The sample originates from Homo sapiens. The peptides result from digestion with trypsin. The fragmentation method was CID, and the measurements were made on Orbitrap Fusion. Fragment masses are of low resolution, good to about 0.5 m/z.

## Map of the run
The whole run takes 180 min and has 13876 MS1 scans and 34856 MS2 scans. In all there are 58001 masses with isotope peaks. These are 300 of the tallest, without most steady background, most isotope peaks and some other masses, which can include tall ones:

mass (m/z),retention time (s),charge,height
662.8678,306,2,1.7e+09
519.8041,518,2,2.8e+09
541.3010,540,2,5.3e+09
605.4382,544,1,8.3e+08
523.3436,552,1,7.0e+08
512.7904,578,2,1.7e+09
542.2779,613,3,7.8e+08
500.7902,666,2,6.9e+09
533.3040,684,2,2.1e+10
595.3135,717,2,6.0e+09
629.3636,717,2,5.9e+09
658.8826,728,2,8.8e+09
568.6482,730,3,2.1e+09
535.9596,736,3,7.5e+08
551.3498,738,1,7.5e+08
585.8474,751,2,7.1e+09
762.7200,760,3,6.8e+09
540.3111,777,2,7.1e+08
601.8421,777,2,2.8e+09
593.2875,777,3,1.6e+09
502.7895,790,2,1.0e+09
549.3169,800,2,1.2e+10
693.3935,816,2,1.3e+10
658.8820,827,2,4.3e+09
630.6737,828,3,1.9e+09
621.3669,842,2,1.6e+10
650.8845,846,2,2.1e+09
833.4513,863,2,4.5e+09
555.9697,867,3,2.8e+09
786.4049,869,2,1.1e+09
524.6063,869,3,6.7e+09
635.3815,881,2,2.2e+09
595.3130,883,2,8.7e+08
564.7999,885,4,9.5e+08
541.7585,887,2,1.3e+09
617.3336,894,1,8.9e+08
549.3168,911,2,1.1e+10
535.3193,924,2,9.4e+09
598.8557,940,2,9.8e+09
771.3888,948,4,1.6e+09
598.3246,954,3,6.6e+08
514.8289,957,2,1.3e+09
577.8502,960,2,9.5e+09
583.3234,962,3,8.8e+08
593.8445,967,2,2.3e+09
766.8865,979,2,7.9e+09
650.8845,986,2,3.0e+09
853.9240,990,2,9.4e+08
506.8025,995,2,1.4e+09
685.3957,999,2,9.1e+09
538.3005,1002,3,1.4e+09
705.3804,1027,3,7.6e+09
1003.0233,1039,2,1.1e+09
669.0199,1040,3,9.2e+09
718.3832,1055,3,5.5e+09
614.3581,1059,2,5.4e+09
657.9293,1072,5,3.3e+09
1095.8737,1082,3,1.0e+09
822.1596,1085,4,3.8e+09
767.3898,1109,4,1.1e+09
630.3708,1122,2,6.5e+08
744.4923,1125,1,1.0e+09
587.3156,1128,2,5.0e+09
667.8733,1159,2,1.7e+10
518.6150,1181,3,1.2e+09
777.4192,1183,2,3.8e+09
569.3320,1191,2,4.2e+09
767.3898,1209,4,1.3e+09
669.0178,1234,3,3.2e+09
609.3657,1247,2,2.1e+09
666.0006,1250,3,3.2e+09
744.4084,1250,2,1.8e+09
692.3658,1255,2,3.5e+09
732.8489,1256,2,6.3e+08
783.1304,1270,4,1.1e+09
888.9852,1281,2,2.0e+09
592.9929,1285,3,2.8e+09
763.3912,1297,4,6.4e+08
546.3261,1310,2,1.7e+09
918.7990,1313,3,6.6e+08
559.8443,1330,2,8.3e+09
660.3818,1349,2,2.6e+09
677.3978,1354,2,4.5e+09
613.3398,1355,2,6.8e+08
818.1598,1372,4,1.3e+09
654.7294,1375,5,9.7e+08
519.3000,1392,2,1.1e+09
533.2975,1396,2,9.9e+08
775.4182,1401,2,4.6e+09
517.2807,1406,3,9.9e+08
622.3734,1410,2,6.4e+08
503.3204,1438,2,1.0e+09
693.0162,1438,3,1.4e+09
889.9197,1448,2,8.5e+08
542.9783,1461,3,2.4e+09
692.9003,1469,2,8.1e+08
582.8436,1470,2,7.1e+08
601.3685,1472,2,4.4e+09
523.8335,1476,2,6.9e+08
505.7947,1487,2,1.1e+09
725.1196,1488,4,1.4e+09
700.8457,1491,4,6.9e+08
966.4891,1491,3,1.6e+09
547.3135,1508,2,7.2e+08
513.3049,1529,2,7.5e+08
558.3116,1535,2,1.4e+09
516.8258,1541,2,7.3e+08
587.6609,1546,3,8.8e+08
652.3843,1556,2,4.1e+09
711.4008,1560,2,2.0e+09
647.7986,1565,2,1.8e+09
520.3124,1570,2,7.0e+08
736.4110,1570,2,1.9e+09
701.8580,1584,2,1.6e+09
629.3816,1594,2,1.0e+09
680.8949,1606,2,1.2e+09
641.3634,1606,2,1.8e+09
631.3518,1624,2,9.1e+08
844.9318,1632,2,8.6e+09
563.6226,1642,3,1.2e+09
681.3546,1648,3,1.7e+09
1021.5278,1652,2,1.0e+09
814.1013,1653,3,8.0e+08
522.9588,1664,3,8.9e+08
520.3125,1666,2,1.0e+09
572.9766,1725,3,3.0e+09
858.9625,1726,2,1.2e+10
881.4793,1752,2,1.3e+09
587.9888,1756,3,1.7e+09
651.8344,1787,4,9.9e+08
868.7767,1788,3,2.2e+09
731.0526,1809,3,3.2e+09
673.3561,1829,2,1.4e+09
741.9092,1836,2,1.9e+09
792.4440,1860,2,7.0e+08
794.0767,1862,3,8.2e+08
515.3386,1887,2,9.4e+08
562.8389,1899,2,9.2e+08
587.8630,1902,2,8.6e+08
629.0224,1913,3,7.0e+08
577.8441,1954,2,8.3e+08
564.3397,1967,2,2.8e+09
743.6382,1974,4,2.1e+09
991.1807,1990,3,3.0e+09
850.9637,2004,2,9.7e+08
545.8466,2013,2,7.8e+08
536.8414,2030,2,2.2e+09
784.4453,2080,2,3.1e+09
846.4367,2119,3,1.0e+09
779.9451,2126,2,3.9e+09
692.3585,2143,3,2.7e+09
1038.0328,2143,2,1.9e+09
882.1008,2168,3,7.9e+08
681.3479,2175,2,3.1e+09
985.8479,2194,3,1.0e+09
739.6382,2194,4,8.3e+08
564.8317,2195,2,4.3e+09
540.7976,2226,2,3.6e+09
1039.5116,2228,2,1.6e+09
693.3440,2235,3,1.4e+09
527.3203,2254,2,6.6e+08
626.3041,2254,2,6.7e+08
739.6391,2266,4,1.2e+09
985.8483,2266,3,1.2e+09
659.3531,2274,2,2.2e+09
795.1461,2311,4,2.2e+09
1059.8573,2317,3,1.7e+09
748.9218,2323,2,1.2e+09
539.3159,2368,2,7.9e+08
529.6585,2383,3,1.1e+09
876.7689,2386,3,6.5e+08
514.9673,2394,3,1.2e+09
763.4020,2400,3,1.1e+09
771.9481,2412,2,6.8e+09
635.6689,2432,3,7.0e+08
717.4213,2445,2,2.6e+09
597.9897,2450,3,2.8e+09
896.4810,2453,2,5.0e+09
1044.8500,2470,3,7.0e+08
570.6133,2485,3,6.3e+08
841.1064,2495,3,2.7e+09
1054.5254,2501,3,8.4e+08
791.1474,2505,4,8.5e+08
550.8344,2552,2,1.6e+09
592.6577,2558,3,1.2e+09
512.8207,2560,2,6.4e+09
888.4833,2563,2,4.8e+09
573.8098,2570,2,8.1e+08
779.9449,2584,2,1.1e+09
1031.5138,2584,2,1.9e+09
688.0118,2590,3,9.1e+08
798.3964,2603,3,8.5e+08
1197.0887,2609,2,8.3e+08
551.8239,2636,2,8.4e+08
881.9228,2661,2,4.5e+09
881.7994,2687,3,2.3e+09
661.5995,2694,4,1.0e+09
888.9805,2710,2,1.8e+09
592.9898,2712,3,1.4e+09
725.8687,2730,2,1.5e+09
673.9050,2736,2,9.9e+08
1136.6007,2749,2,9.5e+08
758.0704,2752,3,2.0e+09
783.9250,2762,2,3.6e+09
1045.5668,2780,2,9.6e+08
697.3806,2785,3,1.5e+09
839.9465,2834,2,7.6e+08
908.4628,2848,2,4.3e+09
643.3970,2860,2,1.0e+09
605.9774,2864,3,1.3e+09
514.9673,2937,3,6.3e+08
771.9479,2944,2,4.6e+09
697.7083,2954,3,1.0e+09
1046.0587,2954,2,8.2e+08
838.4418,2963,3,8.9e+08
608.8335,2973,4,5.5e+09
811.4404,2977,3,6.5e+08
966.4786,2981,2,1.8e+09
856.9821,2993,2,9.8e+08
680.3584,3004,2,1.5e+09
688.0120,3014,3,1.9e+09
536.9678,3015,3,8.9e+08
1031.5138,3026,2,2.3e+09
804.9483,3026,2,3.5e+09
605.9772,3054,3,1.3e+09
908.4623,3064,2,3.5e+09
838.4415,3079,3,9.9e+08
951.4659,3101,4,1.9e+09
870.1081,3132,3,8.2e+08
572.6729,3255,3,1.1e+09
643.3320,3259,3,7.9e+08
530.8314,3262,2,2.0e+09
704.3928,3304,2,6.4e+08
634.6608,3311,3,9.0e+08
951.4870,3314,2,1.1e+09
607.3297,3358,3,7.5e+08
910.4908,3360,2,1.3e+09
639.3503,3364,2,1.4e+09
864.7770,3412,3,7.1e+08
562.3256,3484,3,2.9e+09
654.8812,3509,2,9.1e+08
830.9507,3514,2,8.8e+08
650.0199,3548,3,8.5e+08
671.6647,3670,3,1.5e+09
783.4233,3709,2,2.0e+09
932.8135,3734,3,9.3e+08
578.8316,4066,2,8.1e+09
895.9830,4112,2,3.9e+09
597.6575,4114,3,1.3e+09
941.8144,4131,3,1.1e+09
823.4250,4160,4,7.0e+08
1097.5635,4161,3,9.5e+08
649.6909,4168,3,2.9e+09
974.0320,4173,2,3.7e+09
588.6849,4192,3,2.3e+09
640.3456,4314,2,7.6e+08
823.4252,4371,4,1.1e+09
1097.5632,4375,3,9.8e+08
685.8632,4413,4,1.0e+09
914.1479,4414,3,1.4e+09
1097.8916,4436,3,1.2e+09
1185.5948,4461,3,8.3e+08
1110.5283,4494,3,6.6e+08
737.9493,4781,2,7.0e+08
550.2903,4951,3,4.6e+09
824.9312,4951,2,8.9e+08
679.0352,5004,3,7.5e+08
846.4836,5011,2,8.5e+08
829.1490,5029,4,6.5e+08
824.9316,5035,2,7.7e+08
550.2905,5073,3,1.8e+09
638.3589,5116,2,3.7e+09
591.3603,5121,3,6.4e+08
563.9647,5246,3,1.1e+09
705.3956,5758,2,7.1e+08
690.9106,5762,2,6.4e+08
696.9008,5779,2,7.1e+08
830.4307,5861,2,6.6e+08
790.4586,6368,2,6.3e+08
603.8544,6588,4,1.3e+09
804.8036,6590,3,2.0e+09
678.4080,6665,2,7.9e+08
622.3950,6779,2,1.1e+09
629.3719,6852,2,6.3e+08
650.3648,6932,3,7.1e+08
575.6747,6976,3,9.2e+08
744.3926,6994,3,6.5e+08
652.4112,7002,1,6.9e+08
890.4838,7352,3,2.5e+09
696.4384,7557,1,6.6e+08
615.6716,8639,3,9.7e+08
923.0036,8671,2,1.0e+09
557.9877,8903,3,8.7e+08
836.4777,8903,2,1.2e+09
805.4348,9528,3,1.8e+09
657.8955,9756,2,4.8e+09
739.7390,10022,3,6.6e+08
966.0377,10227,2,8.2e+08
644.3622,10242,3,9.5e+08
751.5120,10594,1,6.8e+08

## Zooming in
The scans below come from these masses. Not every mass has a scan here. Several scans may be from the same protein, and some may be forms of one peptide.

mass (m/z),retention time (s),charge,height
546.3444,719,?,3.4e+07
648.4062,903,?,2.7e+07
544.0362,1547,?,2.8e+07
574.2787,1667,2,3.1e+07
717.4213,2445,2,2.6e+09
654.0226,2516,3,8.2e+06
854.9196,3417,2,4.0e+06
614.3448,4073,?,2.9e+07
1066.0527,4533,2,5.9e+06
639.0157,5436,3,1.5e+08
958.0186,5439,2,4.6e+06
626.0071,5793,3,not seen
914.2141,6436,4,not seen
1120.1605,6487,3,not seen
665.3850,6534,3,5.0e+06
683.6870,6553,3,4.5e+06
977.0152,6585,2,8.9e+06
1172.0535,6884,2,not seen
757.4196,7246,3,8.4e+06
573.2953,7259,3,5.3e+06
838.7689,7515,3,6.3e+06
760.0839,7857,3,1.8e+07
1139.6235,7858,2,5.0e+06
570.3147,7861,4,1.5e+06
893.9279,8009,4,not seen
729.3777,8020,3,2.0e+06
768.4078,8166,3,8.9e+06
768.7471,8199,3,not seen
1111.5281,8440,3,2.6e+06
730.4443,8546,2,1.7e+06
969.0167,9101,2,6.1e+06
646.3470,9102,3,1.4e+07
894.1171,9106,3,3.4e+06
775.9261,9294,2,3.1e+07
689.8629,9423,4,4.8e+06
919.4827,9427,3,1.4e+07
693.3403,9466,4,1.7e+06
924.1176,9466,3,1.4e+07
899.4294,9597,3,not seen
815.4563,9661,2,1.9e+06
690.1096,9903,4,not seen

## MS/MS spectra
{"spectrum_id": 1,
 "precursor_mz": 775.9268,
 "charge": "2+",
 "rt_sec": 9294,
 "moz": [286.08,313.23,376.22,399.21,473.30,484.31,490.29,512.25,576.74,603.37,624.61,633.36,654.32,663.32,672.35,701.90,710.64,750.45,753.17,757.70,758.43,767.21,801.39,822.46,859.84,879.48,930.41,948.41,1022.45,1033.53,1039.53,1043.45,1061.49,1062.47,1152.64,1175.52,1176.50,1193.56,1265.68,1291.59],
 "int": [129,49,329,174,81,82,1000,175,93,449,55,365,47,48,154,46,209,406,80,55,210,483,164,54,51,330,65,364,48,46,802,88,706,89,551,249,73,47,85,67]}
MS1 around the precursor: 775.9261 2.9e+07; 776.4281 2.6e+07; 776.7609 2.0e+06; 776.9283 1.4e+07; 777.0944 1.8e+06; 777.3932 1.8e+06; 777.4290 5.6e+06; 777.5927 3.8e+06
Peptide call: DGIILC[+57.0215]EFINK[+229.1629] [very high, 99%]
Annotation:
y2 490.29
y6 1039.53
b9 1061.49
y7 1152.64
precursor-H2O^2 767.21
y3 603.37
y4 750.45
y8^2 633.36
b8 948.41
y5 879.48
y1 376.22
b10 1175.52
b5 512.25
b4 399.21
b7 801.39
b6 672.35
b3 286.08
y7^2 576.74
b9 isotope 1062.47
b9-H2O 1043.45
y8 1265.68
a5 484.31
y2-NH3 473.30
b10 isotope 1176.50
b8-H2O 930.41
y6-NH3 1022.45
b6-H2O 654.32
a9 1033.53

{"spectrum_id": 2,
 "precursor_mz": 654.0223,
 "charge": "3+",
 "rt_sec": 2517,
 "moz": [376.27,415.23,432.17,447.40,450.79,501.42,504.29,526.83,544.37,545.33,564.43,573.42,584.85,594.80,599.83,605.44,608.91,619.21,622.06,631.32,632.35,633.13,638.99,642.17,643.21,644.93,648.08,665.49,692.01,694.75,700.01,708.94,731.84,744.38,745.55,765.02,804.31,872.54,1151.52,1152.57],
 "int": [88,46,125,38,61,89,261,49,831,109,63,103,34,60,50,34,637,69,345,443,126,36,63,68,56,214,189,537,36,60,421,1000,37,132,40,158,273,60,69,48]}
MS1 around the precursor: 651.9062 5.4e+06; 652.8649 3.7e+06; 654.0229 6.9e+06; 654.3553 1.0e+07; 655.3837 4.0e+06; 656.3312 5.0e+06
Peptide call: [+229.1629]-SDPYHATSGALSPAK[+229.1629] [very high, 99%]
Annotation:
b12^2 708.94
y3 544.37
b10^2 608.91
b11^2 665.49
y4 631.32
b12-H2O^2 700.01
precursor-H2O^3 648.08
y13^2 765.02
y5 744.38
y4 isotope 632.35
b2 432.17
y3 isotope 545.33
b9^2 573.42
b7^2 501.42
y1 376.27
b6^2 450.79
y7 872.54
b10-H2O^2 599.83
y5 isotope 745.55
y2 447.40

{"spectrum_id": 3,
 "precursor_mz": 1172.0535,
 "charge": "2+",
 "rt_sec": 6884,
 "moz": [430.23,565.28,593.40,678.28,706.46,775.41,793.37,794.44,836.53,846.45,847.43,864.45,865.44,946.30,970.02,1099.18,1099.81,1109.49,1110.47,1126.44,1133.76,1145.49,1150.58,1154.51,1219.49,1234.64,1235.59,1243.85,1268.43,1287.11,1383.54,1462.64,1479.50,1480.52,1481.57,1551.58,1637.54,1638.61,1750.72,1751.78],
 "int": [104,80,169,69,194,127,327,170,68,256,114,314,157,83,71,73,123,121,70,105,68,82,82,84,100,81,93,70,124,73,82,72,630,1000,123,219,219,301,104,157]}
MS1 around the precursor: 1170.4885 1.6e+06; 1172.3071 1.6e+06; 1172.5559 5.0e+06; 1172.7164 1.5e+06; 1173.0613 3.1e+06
Peptide call: [+229.1629]-LSYLSAPGSEYSMYSTDSR [high, 90%]
Annotation:
y13 1479.50
b5 793.37
b6 864.45
b6-H2O 846.45
y15 1637.54
b4 706.46
b5 isotope 794.44
b3 593.40
b6 isotope 865.44
b5-H2O 775.41
y9 1109.49
b6-H2O isotope 847.43
b2 430.23
y16 1750.72
y8 946.30
b10 1234.64
y13-NH3 1462.64
y9 isotope 1110.47
a4 678.28
a6 836.53

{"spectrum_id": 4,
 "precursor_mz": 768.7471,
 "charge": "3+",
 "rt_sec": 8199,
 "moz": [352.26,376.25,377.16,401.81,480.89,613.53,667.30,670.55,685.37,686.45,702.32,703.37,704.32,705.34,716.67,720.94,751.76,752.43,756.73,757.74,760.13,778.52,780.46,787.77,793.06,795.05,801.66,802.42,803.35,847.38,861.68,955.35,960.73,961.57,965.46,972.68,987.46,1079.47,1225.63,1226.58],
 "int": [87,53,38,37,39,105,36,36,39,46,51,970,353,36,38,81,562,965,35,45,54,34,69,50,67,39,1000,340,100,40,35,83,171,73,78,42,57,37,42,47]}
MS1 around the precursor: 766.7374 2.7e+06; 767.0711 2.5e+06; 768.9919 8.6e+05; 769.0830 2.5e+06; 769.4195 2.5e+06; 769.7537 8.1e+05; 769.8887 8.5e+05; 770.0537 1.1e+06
Peptide call: [+229.1629]-PGAIVIDC[+57.0215]GINYVPDDK[+229.1629] [very high, 99%]
Annotation:
b13^2 801.66
y4 703.37
b12^2 751.76
y4 isotope 704.32
y5 802.42
y15^2 960.73
b10^2 613.53
y5 isotope 803.35
y4^2 352.26
y6 965.46
b6 780.46
y1 376.25
b10 1225.63
y4-H2O 685.37
y5^2 401.81
y7 1079.47
b5 667.30
b11^2 670.55

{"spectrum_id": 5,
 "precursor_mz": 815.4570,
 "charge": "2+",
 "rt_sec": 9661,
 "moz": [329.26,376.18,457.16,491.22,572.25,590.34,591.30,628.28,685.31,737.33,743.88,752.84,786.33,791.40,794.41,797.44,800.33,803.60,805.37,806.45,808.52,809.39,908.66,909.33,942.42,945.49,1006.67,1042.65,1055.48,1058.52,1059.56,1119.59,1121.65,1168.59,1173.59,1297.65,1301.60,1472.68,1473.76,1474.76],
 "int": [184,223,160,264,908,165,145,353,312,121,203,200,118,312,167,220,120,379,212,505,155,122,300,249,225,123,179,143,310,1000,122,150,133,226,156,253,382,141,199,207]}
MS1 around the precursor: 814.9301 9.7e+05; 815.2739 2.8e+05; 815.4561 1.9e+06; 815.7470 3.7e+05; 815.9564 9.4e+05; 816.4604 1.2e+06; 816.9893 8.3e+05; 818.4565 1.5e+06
Peptide call: [+229.1629]-VQDLEQLIESAR [very high, 99%]
Annotation:
y9 1058.52
b3 572.25
precursor-H2O^2 806.45
y11 1301.60
b4 685.31
b7 1055.48
b9 1297.65
b8 1168.59
b6 942.42
b5-NH3 797.44
b1 329.26
b2 457.16
y10 1173.59
y8 945.49
y9 isotope 1059.56
a5 786.33

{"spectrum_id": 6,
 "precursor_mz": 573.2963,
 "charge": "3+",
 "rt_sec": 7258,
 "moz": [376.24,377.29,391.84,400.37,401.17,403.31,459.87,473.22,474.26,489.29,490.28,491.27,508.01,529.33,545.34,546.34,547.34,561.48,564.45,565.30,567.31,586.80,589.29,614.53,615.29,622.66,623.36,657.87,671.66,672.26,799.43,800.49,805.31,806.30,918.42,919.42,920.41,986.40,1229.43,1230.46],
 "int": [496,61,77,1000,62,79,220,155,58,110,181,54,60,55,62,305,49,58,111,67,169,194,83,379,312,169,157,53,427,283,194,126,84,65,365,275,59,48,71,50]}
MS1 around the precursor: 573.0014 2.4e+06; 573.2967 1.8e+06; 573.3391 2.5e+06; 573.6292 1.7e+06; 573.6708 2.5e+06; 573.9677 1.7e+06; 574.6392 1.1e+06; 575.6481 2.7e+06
Peptide call: IVDDWANDGWGLK[+229.1629] [high, 90%]
Annotation:
y1 376.24
b12^2 671.66
y3 546.34
b10^2 586.80
precursor-H2O^3 567.31
y2 489.29
b11 1229.43
y8^2 545.34
y1 isotope 377.29
y3-NH3 529.33
b11 isotope 1230.46
y3 isotope 547.34
b9 986.40

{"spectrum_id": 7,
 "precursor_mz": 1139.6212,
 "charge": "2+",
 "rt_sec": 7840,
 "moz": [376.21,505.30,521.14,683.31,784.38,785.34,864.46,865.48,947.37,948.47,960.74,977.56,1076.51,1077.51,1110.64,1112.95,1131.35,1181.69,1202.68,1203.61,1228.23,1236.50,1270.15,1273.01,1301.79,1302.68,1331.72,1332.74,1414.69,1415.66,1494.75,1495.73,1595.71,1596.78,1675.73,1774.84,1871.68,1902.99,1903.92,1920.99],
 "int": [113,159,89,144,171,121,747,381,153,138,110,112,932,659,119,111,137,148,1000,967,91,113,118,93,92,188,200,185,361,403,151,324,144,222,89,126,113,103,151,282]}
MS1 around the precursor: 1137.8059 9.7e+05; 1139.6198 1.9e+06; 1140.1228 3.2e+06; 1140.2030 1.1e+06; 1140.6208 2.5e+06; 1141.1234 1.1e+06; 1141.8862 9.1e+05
Peptide call: [+229.1629]-EPNLTYEPQLPYVEK[+229.1629] [very high, 99%]
Annotation:
y8 1202.68
b7 1076.51
y5 864.46
b7 isotope 1077.51
y5 isotope 865.48
b10 1414.69
y9 1331.72
y9 isotope 1332.74
b5 784.38
y2 505.30
b6 947.37
y10 1494.75
b4 683.31
y11 1595.71
precursor-NH3^2 1131.35
y1 376.21
y6 977.56
y14^2 960.74
b14 or y14-NH3 1902.99

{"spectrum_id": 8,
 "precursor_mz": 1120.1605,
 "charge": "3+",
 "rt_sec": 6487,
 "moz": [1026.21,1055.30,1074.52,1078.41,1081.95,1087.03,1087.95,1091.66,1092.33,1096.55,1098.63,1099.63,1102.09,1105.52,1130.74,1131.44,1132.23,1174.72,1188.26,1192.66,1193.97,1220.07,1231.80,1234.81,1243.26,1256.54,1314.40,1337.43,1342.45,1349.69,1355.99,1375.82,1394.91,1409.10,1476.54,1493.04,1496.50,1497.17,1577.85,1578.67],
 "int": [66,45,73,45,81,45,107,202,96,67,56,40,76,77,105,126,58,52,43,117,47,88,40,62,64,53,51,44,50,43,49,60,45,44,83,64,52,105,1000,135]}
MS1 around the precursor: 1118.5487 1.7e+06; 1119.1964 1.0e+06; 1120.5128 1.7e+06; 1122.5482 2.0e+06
Peptide call: no confident match

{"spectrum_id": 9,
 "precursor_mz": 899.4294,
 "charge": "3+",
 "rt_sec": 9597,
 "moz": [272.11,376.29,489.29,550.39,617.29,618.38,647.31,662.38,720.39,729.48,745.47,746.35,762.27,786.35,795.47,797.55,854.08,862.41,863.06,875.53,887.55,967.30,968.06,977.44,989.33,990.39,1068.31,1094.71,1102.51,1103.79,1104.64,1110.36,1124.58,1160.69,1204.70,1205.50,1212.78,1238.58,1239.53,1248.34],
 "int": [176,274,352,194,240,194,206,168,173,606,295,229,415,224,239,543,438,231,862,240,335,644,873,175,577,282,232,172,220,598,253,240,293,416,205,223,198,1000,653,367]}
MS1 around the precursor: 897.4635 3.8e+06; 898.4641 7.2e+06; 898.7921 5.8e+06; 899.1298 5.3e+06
Peptide call: [+229.1629]-TAFLAEDFNPEEINLDC[+57.0215]TNPR at M+1 [low, 45%]; alternatively [+229.1629]-TAFLAEDFN[+0.9840]PEEINLDC[+57.0215]TNPR [very low, 30%]; alternatively [+229.1629]-TAFLAEDFNPEEIN[+0.9840]LDC[+57.0215]TNPR [very low, 10%]
Annotation (best match):
b9 1238.58
b9 isotope 1239.53
b15^2 967.30
y12^2 729.48
y8 989.33
b12^2 797.55
b13^2 854.08
y6 762.27
b8 1124.58
y8 isotope 990.39
y7 875.53
b6 862.41
y13^2 786.35
y9 1102.51
y5 647.31
b19^2 1212.78
y2 272.11
b7 977.44
y12-H2O^2 720.39
b4 662.38

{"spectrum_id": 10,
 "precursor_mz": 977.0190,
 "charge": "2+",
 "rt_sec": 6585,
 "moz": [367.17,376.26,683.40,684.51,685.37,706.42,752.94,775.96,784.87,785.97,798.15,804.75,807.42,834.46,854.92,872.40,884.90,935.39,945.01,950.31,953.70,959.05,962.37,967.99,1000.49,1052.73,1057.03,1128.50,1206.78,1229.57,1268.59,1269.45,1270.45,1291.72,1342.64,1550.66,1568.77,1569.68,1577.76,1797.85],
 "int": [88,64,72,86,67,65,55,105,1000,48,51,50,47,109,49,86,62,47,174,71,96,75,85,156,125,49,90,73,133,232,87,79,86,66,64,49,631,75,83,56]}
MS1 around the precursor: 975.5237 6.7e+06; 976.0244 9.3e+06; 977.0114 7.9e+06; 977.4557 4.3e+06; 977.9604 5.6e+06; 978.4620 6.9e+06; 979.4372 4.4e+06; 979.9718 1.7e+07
Peptide call: ALTVPELTQQM[+15.9949]FDSK[+229.1629] [very high, 99%]
Annotation:
y11^2 784.87
y11 1568.77
y8 1229.57
precursor-H2O^2 967.99
y6 1000.49
y12^2 834.46
y11-H2O^2 775.96
b9 953.70
b4-H2O 367.17
y5 872.40
b14 1577.76
y11 isotope 1569.68
y7 1128.50
b7-H2O 706.42
y9 1342.64
y1 376.26
y13^2 884.90
y11-H2O 1550.66
b8-H2O 807.42
b9-H2O 935.39

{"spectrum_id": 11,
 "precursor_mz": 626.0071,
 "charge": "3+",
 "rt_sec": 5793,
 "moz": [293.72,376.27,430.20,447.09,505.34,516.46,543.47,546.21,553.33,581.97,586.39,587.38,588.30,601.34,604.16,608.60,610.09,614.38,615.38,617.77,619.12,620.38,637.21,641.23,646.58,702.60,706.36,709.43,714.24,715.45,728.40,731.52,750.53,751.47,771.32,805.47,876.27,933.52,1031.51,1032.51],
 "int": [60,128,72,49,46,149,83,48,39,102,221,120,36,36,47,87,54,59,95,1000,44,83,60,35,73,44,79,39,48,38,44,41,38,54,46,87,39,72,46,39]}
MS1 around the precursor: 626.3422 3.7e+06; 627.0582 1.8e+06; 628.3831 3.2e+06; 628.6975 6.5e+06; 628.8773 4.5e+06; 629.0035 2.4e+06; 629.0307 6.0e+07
Peptide call: [+229.1629]-QDGAVAMEMQPLK[+229.1629] [very high, 99%]
Annotation:
y3 586.39
b8^2 516.46
y1 376.27
b9^2 581.97
precursor-H2O^3 620.38
y3^2 293.72
b8 1031.51
b6 771.32
y11^2 702.60
y7^2 553.33
b8 isotope 1032.51
b4 601.34

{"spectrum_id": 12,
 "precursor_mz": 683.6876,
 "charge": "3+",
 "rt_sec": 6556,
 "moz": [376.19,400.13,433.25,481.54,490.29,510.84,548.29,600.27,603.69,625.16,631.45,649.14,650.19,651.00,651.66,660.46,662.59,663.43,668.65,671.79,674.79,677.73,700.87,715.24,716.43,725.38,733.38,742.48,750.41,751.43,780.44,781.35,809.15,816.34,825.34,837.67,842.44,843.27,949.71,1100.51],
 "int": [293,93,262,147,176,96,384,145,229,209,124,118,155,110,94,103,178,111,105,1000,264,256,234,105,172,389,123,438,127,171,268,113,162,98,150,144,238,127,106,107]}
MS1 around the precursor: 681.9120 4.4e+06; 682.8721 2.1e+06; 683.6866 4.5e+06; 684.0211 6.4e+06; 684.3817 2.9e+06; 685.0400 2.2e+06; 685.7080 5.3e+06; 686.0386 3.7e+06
Peptide call: SALQSINEWAAQTTDGK[+229.1629] [very high, 99%]
Annotation:
b14-H2O^2 742.48
y11^2 725.38
y3 548.29
y1 376.19
y2 433.25
precursor-H2O^3 677.73
b13^2 700.87
y9^2 603.69
y11-H2O^2 716.43
b14^2 751.43
b15^2 809.15
b12^2 650.19
y13^2 or b8-H2O 825.34
b6 600.27
b16^2 837.67
y5 750.41
y5-NH3 733.38
b10 1100.51
y8^2 510.84
b4 400.13

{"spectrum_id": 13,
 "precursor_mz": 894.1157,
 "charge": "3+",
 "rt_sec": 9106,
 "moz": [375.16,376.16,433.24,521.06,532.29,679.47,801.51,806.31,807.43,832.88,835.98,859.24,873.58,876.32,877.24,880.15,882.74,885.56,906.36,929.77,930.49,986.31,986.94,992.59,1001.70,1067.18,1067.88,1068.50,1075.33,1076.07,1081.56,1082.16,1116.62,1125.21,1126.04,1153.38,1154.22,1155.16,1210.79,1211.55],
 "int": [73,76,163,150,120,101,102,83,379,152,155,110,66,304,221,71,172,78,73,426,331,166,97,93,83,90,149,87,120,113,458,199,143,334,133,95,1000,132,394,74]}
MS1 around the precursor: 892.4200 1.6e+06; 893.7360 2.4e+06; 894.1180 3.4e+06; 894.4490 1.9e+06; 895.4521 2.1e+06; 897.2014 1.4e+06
Peptide call: NFIGDYIGMEEHPELQQFVGK[+229.1629] [very high, 99%]
Annotation:
y14^2 929.77
y5 807.43
y17^2 1125.21
y15^2 986.31
y2 433.24
y16^2 1067.88
b18^2 1075.33
y3 532.29
y4 679.47
b20^2 or y18^2 1153.38
b17-H2O^2 992.59
b7-NH3 806.31
b17^2 1001.70
y1 376.16
b3 375.16
b8 880.15
b15^2 873.58

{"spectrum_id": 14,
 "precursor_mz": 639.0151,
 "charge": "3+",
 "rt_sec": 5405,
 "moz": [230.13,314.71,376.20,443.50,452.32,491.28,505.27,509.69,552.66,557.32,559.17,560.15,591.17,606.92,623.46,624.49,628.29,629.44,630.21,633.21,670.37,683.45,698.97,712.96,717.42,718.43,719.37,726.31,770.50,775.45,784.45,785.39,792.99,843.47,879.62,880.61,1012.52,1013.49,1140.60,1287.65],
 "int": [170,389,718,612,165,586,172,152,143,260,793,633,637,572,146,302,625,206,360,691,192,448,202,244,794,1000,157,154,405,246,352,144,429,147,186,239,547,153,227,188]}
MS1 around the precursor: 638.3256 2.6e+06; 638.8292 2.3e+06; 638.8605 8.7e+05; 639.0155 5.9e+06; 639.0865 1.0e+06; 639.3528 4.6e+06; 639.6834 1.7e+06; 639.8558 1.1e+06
Peptide call: [+229.1629]-TPELNLDQFHDK[+229.1629] [very high, 99%]
Annotation:
y1 376.20
precursor-H2O^3 633.21
y3 628.29
y2 491.28
b7 1012.52
y11^2 792.99
b11^2 770.50
y3^2 314.71
b5 784.45
b3 557.32
y4 775.45
b10^2 712.96
b8 1140.60
y3 isotope 629.44
b4 670.37
b9 1287.65
y5^2 452.32
b7 isotope 1013.49
y6^2 509.69
y8^2 623.46
b5 isotope 785.39

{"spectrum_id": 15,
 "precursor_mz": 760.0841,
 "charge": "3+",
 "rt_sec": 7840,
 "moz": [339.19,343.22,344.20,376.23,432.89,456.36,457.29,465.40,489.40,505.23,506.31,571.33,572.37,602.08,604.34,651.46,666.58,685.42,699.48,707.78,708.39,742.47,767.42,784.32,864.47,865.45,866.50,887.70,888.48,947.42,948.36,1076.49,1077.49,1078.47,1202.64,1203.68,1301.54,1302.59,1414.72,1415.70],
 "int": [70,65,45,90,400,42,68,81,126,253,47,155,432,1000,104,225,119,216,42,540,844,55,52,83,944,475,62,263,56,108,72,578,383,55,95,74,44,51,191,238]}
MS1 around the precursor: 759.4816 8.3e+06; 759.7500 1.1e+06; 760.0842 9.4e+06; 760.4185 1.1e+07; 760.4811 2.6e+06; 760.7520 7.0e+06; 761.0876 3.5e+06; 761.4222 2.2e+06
Same neutral mass as scan 7, in a different charge state and at about the same time. Recurring here: that scan's b5, b6, b7, b10, y1, y2, y5 and y8.
Peptide call: [+229.1629]-EPNLTYEPQLPYVEK[+229.1629] [very high, 99%]
Annotation:
y8^2 602.08
y5 864.47
b7 1076.49
b10^2 707.78
y5 isotope 865.45
y5^2 432.89
b7 isotope 1077.49
b13^2 887.70
y2 505.23
b9^2 651.46
b10 1414.72
y6^2 489.40
y9^2 666.58
b6 947.42
y3 604.34
y8 1202.64
y1 376.23
b5 784.32
y8 isotope 1203.68
b6 isotope 948.36
y4 767.42
y2 isotope 506.31
b9 1301.54
b2 456.36

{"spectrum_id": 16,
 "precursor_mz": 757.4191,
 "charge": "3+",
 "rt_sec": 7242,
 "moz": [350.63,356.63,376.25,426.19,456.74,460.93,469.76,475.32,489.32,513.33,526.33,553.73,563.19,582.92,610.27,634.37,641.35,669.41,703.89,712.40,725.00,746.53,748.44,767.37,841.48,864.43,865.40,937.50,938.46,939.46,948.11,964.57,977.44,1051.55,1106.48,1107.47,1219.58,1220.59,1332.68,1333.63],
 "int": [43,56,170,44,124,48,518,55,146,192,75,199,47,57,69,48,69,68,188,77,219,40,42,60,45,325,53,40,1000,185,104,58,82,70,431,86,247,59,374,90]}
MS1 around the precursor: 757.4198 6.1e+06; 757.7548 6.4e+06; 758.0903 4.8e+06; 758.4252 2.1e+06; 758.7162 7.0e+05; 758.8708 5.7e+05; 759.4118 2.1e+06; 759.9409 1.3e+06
Peptide call: [+229.1629]-IYGADDIELLPEAQHK[+229.1629] [very high, 99%]
Annotation:
y6 938.46
y10^3 or y6^2 469.76
b8 1106.48
b10 1332.68
b6 864.43
b9 1219.58
b8^2 553.73
y2 513.33
y10^2 703.89
y6 isotope 939.46
y1 376.25
b7^2 or b2-NH3 489.32
b15^2 948.11
b10 isotope 1333.63
b8 isotope 1107.47
b7 977.44
y4 712.40
y7^2 526.33
y7 1051.55
b9^2 610.27
y3 641.35
b9 isotope 1220.59
y15^2 964.57
y8^2 582.92
y4^2 356.63
b6 isotope 865.40
b4 634.37
b3 563.19
y5 841.48

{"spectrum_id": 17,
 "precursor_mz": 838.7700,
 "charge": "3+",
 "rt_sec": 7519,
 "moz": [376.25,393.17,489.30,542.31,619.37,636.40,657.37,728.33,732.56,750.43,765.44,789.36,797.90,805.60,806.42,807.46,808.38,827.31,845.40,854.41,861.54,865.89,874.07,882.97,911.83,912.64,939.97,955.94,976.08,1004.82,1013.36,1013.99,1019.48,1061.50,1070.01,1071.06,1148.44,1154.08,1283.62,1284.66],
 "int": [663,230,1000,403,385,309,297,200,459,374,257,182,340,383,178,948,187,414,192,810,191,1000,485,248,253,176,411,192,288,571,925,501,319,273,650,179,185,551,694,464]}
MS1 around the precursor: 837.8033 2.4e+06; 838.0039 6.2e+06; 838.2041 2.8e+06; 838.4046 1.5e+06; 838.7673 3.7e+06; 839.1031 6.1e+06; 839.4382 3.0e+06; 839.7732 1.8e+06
Peptide call: INESTQNWHQLENIGNFIK[+229.1629] [high, 90%]
Annotation:
y2 489.30
y5 807.46
b17^2 1013.36
b14^2 854.41
y1 376.25
b18^2 1070.01
b15-H2O^2 874.07
b16^2 939.97
y4 750.43
b13^2 797.90
y3 636.40
y14^3 657.37
b18-NH3^2 or b18-H2O^2 1061.50
b15^2 882.97
b14-H2O^2 845.40
y5 isotope 808.38

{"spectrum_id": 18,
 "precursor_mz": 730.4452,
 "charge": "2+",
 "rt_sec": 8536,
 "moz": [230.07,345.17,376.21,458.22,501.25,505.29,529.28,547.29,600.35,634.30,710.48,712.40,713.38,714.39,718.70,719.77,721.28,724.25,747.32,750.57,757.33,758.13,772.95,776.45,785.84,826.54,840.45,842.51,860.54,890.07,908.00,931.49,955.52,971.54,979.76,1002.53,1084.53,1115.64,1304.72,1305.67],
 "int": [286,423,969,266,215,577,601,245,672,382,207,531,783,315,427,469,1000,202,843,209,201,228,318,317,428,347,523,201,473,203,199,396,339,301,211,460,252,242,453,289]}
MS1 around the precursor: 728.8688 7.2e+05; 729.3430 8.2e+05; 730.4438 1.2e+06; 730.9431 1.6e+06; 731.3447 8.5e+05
Peptide call: [+229.1629]-DLAAILEEK[+229.1629] [very high, 99%]
Annotation:
precursor-H2O^2 721.28
y1 376.21
y4 747.32
b5 713.38
b4 600.35
b3 529.28
y2 505.29
y5 860.54
y7 1002.53
b1 345.17
y6 931.49
y3 634.30
b6 826.54
b7 955.52
b5 isotope 714.39
b2 458.22
b8 1084.53
y8 1115.64
a3 501.25
y5-H2O 842.51

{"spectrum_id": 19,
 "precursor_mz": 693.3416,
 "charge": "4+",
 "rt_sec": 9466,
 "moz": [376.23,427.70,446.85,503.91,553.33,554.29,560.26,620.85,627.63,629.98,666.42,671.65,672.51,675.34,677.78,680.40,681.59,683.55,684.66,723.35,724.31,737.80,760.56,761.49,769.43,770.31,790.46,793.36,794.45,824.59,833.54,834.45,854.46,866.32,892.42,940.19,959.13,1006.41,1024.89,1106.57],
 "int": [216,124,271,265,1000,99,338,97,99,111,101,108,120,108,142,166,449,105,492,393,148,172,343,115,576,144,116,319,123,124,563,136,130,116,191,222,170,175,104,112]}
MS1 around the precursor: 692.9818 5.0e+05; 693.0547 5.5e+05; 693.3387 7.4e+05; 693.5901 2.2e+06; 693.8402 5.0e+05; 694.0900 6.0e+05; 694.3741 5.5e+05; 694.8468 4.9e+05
Peptide call: [+229.1629]-DGDYIVNVQPIDDGWMYGTVQR [high, 90%]
Annotation:
b8^2 553.33
y13^2 769.43
y14^2 833.54
y6 723.35
y5 560.26
b5 793.36
b7^2 503.91
y16^2 940.19
b6 892.42
b7 1006.41
b15^2 959.13
b4 680.40
y6 isotope 724.31
y7 854.46
y7^2 427.70
b5 isotope 794.45

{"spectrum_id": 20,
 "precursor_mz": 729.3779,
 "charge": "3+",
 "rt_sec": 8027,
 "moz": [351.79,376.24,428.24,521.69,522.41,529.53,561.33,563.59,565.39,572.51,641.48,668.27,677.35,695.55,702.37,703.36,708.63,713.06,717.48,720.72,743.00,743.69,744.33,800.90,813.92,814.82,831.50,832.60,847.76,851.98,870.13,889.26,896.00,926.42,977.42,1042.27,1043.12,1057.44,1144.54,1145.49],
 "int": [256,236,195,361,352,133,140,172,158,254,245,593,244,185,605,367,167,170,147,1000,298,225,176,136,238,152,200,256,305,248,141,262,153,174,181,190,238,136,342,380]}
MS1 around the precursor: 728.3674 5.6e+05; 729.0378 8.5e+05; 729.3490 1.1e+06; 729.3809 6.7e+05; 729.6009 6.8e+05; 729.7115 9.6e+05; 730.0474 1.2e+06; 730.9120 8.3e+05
Peptide call: [+229.1629]-YFEIQFSPGGEPDGGK[+229.1629] [high, 90%]
Annotation:
y5 702.37
y9^2 521.69
b7 1144.54
b11^2 743.00
y5^2 351.79
y1 376.24
y6 831.50
y10^2 565.39
b6 1057.44

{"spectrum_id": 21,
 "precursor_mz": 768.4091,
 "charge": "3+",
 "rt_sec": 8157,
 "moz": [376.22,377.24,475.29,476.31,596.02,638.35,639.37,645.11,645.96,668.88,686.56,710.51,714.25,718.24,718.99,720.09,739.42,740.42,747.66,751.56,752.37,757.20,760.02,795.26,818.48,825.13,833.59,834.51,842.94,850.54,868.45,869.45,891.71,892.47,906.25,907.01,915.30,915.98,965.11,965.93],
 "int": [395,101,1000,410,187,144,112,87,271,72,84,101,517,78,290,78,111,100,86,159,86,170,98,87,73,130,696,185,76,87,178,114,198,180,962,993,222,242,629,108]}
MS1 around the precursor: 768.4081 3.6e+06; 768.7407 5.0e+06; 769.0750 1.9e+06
Peptide call: not identified

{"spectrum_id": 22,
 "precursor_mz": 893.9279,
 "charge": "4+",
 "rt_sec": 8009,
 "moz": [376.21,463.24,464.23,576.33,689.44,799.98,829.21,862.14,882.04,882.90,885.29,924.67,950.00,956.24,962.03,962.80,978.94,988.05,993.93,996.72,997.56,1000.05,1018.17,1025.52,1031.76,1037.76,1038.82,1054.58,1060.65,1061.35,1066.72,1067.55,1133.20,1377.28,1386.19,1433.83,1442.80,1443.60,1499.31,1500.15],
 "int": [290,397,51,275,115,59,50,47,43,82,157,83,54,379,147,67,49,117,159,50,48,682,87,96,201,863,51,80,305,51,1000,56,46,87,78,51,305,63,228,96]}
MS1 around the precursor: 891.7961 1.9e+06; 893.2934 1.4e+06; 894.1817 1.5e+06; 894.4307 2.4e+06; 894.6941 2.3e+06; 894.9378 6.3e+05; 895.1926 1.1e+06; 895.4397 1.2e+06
Peptide call: ESESC[+57.0215]DC[+57.0215]LQGFQLTHSLGGGTGSGM[+15.9949]GTLLISK[+229.1629] [high, 90%]
Annotation:
y20^2 1066.72
y2 463.24
y26^3 956.24
b28^2 1442.80
y1 376.21
y3 576.33
b29^2 1499.31
b17-H2O^2 988.05
y4 689.44
b18^2 1025.52
b27-H2O^2 1377.28
b27^2 1386.19
y2 isotope 464.23
b17^2 996.72
b21^2 1133.20
y17-H2O^2 882.04

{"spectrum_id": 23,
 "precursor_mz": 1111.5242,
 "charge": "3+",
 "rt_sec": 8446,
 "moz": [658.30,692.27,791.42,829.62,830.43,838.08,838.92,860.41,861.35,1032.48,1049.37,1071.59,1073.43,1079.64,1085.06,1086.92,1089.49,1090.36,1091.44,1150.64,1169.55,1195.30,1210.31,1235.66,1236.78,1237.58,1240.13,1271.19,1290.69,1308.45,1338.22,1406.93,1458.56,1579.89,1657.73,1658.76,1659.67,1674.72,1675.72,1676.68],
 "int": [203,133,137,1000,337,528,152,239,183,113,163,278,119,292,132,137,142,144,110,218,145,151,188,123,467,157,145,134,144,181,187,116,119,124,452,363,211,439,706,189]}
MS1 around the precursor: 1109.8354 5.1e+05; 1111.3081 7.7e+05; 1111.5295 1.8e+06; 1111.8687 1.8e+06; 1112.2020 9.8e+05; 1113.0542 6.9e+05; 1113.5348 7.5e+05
Peptide call: [+229.1629]-FWEVISDEHGIDPTGSYHGDSDLQLER at M+1 [very low, 25%]; alternatively something unlisted [moderate, 75%]
Annotation:
b12^2 829.62
y15^2 838.08
b20^2 1236.78
b12 1657.73
y15 1674.72
b12 isotope 1658.76
y7 860.41
b18^2 1150.64
y5 658.30
y19^2 1049.37
y10 1169.55
b4 791.42
y23^2 or b21-H2O^2 1271.19
b3 692.27
b8 1235.66
b24^2 or y13-H2O 1458.56
y9 1032.48

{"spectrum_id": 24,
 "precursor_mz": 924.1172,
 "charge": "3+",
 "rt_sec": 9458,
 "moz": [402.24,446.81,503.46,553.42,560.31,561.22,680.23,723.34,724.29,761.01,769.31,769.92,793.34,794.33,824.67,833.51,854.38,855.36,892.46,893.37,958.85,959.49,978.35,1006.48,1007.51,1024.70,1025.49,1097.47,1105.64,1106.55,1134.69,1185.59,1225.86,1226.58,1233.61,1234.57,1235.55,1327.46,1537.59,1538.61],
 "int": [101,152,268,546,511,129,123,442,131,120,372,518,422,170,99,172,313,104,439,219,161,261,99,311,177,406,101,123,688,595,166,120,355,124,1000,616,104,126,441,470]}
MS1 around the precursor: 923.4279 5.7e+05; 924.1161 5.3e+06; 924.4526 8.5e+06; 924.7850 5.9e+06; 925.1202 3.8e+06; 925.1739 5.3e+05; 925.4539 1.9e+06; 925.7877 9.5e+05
The same neutral mass as scan 19, in a different charge state and at about the same time. Shared peaks include scan 19's b7, b8^2, b15^2, y5, y6, y7, y13^2 and y14^2.
Peptide call: [+229.1629]-DGDYIVNVQPIDDGWMYGTVQR [very high, 99%]
Annotation:
b9 1233.61
b8 1105.64
b8 isotope 1106.55
b8^2 553.42
y5 560.31
y13 isotope 1538.61
y6 723.34
y13 1537.59
b6 892.46
b5 793.34
b16^2 1024.70
y13^2 769.31
b20-H2O^2 1225.86
y7 854.38
b7 1006.48
b6 isotope 893.37
b7 isotope 1007.51
y14^2 833.51
b5 isotope 794.33
b18^2 1134.69
b15^2 958.85
b6^2 446.81
y6 isotope 724.29
y5 isotope 561.22
y11 1327.46
b4 680.23
y9 1097.47
y7 isotope 855.36
y3 or b2 402.24

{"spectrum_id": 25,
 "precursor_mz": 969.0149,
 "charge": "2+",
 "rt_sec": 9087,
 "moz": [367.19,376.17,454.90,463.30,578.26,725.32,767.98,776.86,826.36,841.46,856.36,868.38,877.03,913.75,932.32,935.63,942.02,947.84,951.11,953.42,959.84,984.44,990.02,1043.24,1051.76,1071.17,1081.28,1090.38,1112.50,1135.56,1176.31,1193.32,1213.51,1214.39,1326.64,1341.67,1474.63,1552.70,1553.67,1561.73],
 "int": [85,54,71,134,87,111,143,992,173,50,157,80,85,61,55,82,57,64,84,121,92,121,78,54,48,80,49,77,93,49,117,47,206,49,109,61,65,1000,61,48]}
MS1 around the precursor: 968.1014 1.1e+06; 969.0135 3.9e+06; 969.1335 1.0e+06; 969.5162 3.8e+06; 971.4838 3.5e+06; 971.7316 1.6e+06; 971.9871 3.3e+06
Relative to scan 10, this peptide measures about 16.01 Da lighter. Shared peaks include that scan's b9 and y1. Moved by the same mass: that scan's b14 to 1561.73, y5 to 856.36, y6 to 984.44, y7 to 1112.50, y8 to 1213.51.
Peptide call: ALTVPELTQQMFDSK[+229.1629] [very high, 99%]
Annotation:
y11 1552.70
y11^2 776.86
y8 1213.51
y12^2 826.36
y5 856.36
y11-H2O^2 767.98
y2 463.30
y6 984.44
b9 953.42
y4 725.32
y9 1326.64
y7 1112.50
precursor-H2O^2 959.84
y3 578.26
y13^2 877.03
b4-H2O 367.19
y13-H2O^2 or y13-NH3^2 868.38
b13 1474.63
y11 isotope 1553.67
b12-H2O 1341.67
y1 376.17
y8 isotope 1214.39
b14 1561.73

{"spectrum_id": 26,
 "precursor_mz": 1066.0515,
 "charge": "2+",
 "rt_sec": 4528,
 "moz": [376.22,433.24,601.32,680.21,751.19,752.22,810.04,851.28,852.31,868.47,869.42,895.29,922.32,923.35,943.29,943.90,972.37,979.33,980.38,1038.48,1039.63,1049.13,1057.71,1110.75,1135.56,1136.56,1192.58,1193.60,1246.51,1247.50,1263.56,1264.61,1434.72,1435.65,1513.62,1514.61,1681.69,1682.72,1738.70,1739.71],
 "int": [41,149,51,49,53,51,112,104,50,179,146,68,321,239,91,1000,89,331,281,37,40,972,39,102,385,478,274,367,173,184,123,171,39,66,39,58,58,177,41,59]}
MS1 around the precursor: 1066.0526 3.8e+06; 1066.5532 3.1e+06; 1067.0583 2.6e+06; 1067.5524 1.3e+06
Peptide call: unidentified

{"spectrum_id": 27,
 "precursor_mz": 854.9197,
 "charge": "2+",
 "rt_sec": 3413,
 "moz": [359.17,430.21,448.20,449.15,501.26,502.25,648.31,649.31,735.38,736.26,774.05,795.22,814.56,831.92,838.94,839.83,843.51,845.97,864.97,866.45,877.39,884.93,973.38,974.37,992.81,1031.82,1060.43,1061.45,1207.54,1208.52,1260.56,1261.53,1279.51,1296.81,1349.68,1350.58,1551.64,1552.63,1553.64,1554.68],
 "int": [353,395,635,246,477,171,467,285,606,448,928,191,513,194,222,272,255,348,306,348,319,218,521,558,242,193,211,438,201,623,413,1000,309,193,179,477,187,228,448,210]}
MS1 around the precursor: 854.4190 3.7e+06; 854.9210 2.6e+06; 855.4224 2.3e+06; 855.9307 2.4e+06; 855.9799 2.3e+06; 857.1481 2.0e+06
Peptide call: unknown

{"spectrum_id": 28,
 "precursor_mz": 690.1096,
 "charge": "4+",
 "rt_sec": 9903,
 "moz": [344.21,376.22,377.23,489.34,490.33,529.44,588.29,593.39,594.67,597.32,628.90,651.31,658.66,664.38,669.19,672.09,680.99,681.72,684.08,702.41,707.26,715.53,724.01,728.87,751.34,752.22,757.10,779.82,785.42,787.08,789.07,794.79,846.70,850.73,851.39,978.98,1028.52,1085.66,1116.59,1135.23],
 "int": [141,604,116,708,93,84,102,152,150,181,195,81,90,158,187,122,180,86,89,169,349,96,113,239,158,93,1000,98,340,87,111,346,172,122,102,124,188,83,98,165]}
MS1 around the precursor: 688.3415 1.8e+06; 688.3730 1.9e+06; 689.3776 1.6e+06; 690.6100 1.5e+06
Peptide call: [+229.1629]-NPGVGN[+0.9840]GDDEAAELMQQVNVLK[+229.1629] [high, 90%]
Annotation:
y2 489.34
y1 376.22
b14^2 785.42
b13^2 728.87
b11^2 628.90
b18^2 1028.52
b4 597.32
y4 702.41
b20^2 1135.23
b12^2 664.38
b6-H2O or y11^2 751.34
b10^2 593.39
b1 344.21
b17^2 978.98
y1 isotope 377.23
y3 588.29
y2 isotope 490.33
y12^2 787.08
y7^2 529.44
b19^2 1085.66

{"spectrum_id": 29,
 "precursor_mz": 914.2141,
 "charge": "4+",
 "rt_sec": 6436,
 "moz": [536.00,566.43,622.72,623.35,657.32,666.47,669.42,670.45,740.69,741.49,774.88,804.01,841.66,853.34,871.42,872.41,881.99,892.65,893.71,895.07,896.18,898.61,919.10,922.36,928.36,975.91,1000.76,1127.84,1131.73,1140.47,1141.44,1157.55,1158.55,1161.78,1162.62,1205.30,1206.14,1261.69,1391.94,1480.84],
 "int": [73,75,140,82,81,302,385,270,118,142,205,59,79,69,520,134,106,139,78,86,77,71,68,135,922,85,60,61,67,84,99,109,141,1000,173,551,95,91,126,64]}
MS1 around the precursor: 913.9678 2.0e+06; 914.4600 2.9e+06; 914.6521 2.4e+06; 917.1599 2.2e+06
Peptide call: [+229.1629]-AEASSPVPYLSPETNPASSTSAVNHNVNLTNVR at M+1 [low, 45%]; alternatively [+229.1629]-AEASSPVPYLSPETN[+0.9840]PASSTSAVNHNVNLTNVR [very low, 5%]; alternatively something unlisted [low, 50%]
The 1 Da shift has two readings: isotope or deamidation.
Annotation (best match):
y22^2 1161.78
y26^3 928.36
y23^2 1205.30
b7 871.42
y22^3 774.88
y17^2 892.65
b7 isotope 872.41
y26^2 1391.94
y24^2 or y11-H2O 1261.69
b5-H2O 657.32
y24^3 841.66
b7-H2O 853.34
b9 1131.73
y28-H2O^2 1480.84
y23^3 804.01

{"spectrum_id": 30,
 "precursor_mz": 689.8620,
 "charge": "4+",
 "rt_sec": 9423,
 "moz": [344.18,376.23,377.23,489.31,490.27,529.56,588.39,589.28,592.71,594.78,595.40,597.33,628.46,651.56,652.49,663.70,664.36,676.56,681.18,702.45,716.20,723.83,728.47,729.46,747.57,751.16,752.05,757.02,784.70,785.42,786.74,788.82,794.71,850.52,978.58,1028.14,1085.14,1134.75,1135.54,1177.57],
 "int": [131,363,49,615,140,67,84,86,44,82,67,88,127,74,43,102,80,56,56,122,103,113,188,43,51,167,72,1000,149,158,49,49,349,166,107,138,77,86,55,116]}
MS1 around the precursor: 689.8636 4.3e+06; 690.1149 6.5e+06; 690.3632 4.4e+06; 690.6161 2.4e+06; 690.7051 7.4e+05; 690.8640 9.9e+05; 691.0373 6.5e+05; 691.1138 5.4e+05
Compared with scan 28, this peptide measures about 0.99 Da lighter. The peaks in common include scan 28's b17^2, b18^2, b20^2, y1, y2, y3, y4 and y7^2.
Peptide call: [+229.1629]-NPGVGNGDDEAAELMQQVNVLK[+229.1629] [very high, 99%]
Annotation:
y2 489.31
y1 376.23
b13^2 728.47
b15^2 850.52
b14^2 784.70
y2 isotope 490.27
b18^2 1028.14
b1 344.18
b11^2 628.46
y4 702.45
b17^2 978.58
y10^2 716.20
b12^2 663.70
b4 597.33
b20^2 1134.75
y3 588.39
y8^2 594.78
b19^2 1085.14
y9^2 651.56
y7^2 529.56
y1 isotope 377.23
b10^2 592.71

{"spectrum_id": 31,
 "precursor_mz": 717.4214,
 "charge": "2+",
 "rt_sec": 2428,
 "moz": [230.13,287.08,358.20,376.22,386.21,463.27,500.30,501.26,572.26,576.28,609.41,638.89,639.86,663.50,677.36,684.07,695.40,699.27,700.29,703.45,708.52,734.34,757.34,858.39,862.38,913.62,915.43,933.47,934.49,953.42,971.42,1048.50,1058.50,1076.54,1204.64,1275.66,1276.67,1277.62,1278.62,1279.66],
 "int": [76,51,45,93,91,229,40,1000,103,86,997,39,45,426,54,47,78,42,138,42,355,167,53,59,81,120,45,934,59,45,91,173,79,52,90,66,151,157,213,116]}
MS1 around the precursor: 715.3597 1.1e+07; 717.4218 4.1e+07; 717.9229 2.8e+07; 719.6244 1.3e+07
Peptide call: [+229.1629]-GVDAQGTLSK[+229.1629] [very high, 99%]
Annotation:
b3 501.26
y7 933.47
precursor-H2O^2 708.52
y2 463.27
y8 1048.50
y5 734.34
b5 700.29
b4 572.26
y1 376.22
b2 386.21
b8 971.42
y3 576.28
y6 862.38
b9 1058.50
b7 858.39
y7 isotope 934.49
y4 677.36
b6 757.34
b1 287.08
b8-H2O 953.42
y7-H2O 915.43

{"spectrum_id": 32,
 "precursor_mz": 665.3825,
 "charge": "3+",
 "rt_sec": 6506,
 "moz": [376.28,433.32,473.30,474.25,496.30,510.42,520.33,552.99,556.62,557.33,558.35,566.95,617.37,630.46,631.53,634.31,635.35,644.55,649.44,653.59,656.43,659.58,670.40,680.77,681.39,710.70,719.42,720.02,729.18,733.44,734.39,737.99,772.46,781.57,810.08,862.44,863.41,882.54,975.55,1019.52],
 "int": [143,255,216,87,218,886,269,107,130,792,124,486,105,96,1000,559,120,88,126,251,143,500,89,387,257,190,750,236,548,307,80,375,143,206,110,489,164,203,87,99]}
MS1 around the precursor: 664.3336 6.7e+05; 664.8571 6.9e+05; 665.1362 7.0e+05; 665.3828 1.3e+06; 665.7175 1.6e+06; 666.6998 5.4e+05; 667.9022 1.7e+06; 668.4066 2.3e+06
Peptide call: [+229.1629]-IVDLPDHIEVNSGK[+229.1629] [very high, 99%]
Annotation:
b9^2 631.53
b7^2 510.42
b3 557.33
y11^2 719.42
y4 634.31
precursor-H2O^3 659.58
y6 862.44
b8^2 566.95
b10^2 680.77
b11^2 737.99
y5 733.44
y3 520.33
y2 433.32
b12^2 781.57
b6 882.54
y6 isotope 863.41
y1 376.28
b12-H2O^2 772.46
b3 isotope 558.35
y4 isotope 635.35
b13^2 810.08
y4-NH3 617.37
b7 1019.52
b4 670.40
y7 975.55
y5 isotope 734.39

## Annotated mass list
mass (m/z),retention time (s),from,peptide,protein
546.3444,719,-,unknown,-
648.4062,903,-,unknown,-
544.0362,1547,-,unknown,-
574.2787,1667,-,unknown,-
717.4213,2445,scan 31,[+229.1629]-GVDAQGTLSK[+229.1629],MBP
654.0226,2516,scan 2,[+229.1629]-SDPYHATSGALSPAK[+229.1629],GJA1
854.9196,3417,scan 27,unknown,-
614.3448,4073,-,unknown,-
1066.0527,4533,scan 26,unknown,-
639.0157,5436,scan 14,[+229.1629]-TPELNLDQFHDK[+229.1629],CANX
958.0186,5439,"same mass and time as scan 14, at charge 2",[+229.1629]-TPELNLDQFHDK[+229.1629],CANX
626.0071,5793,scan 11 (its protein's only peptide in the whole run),[+229.1629]-QDGAVAMEMQPLK[+229.1629],ATP2B3 (rests on one peptide)
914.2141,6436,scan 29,[+229.1629]-AEASSPVPYLSPETNPASSTSAVNHNVNLTNVR at M+1 (only a guess),"TJP1, if the peptide is right"
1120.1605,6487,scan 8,unknown,-
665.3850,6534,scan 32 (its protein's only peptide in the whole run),[+229.1629]-IVDLPDHIEVNSGK[+229.1629],TEK (rests on one peptide)
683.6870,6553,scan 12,SALQSINEWAAQTTDGK[+229.1629],SERPINH1
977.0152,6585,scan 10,ALTVPELTQQM[+15.9949]FDSK[+229.1629],TUBB2A (or a close relative)
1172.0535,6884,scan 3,[+229.1629]-LSYLSAPGSEYSMYSTDSR,TJP1
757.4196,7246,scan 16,[+229.1629]-IYGADDIELLPEAQHK[+229.1629],MTHFD1
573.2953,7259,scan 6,IVDDWANDGWGLK[+229.1629],CANX
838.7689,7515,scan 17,INESTQNWHQLENIGNFIK[+229.1629],CNN1
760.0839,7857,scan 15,[+229.1629]-EPNLTYEPQLPYVEK[+229.1629],TJP1
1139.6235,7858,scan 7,[+229.1629]-EPNLTYEPQLPYVEK[+229.1629],TJP1
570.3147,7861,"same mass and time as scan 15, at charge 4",[+229.1629]-EPNLTYEPQLPYVEK[+229.1629],TJP1
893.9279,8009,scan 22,ESESC[+57.0215]DC[+57.0215]LQGFQLTHSLGGGTGSGM[+15.9949]GTLLISK[+229.1629],TUBB2A (or a close relative)
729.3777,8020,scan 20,[+229.1629]-YFEIQFSPGGEPDGGK[+229.1629],MYO1E
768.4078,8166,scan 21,unknown,-
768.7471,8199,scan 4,[+229.1629]-PGAIVIDC[+57.0215]GINYVPDDK[+229.1629],MTHFD1
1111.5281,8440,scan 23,[+229.1629]-FWEVISDEHGIDPTGSYHGDSDLQLER at M+1 (only a guess),"TUBB2A (or a close relative), if the peptide is right"
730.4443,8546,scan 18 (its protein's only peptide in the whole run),[+229.1629]-DLAAILEEK[+229.1629],PLEKHG1 (rests on one peptide)
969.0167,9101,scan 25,ALTVPELTQQMFDSK[+229.1629],TUBB2A (or a close relative)
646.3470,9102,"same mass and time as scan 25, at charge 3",ALTVPELTQQMFDSK[+229.1629],TUBB2A (or a close relative)
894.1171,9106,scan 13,NFIGDYIGMEEHPELQQFVGK[+229.1629],MYO1E
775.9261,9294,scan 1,DGIILC[+57.0215]EFINK[+229.1629],CNN1
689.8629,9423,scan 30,[+229.1629]-NPGVGNGDDEAAELMQQVNVLK[+229.1629],MAPRE1
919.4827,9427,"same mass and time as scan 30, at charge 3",[+229.1629]-NPGVGNGDDEAAELMQQVNVLK[+229.1629],MAPRE1
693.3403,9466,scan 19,[+229.1629]-DGDYIVNVQPIDDGWMYGTVQR,NEBL (or a close relative)
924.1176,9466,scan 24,[+229.1629]-DGDYIVNVQPIDDGWMYGTVQR,NEBL (or a close relative)
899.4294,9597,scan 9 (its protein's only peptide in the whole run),[+229.1629]-TAFLAEDFNPEEINLDC[+57.0215]TNPR at M+1 (modification uncertain),RABL3 (rests on one peptide)
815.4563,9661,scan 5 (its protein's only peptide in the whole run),[+229.1629]-VQDLEQLIESAR,SGSM1 (rests on one peptide)
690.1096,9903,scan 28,[+229.1629]-NPGVGN[+0.9840]GDDEAAELMQQVNVLK[+229.1629],MAPRE1

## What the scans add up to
- Scans 1 and 17: 2 peptides of Calponin-1 (CNN1, P51911). These scans cover residues 56-66 and 75-93 of its 297 residues.
- Scans 3, 7 and 15: 2 peptides of Tight junction protein 1 (TJP1, Q07157). These scans cover residues 820-838 and 1034-1048 of its 1748 residues. Scan 29 may belong here too.
- Scans 4 and 16: 2 peptides of C-1-tetrahydrofolate synthase, cytoplasmic (MTHFD1, P11586). These scans cover residues 229-245 and 833-848 of its 935 residues.
- Scans 6 and 14: 2 peptides of Calnexin (CANX, P27824). These scans cover residues 171-182 and 446-458 of its 592 residues.
- Scans 10, 22 and 25: 2 peptides of Tubulin beta-2A chain (TUBB2A, Q13885). These scans cover residues 123-154 and 283-297 of its 445 residues. Each could also come from a close relative. Scan 23 may belong here too.
- Scans 13 and 20: 2 peptides of Unconventional myosin-Ie (MYO1E, Q12965). These scans cover residues 173-188 and 740-760 of its 1108 residues.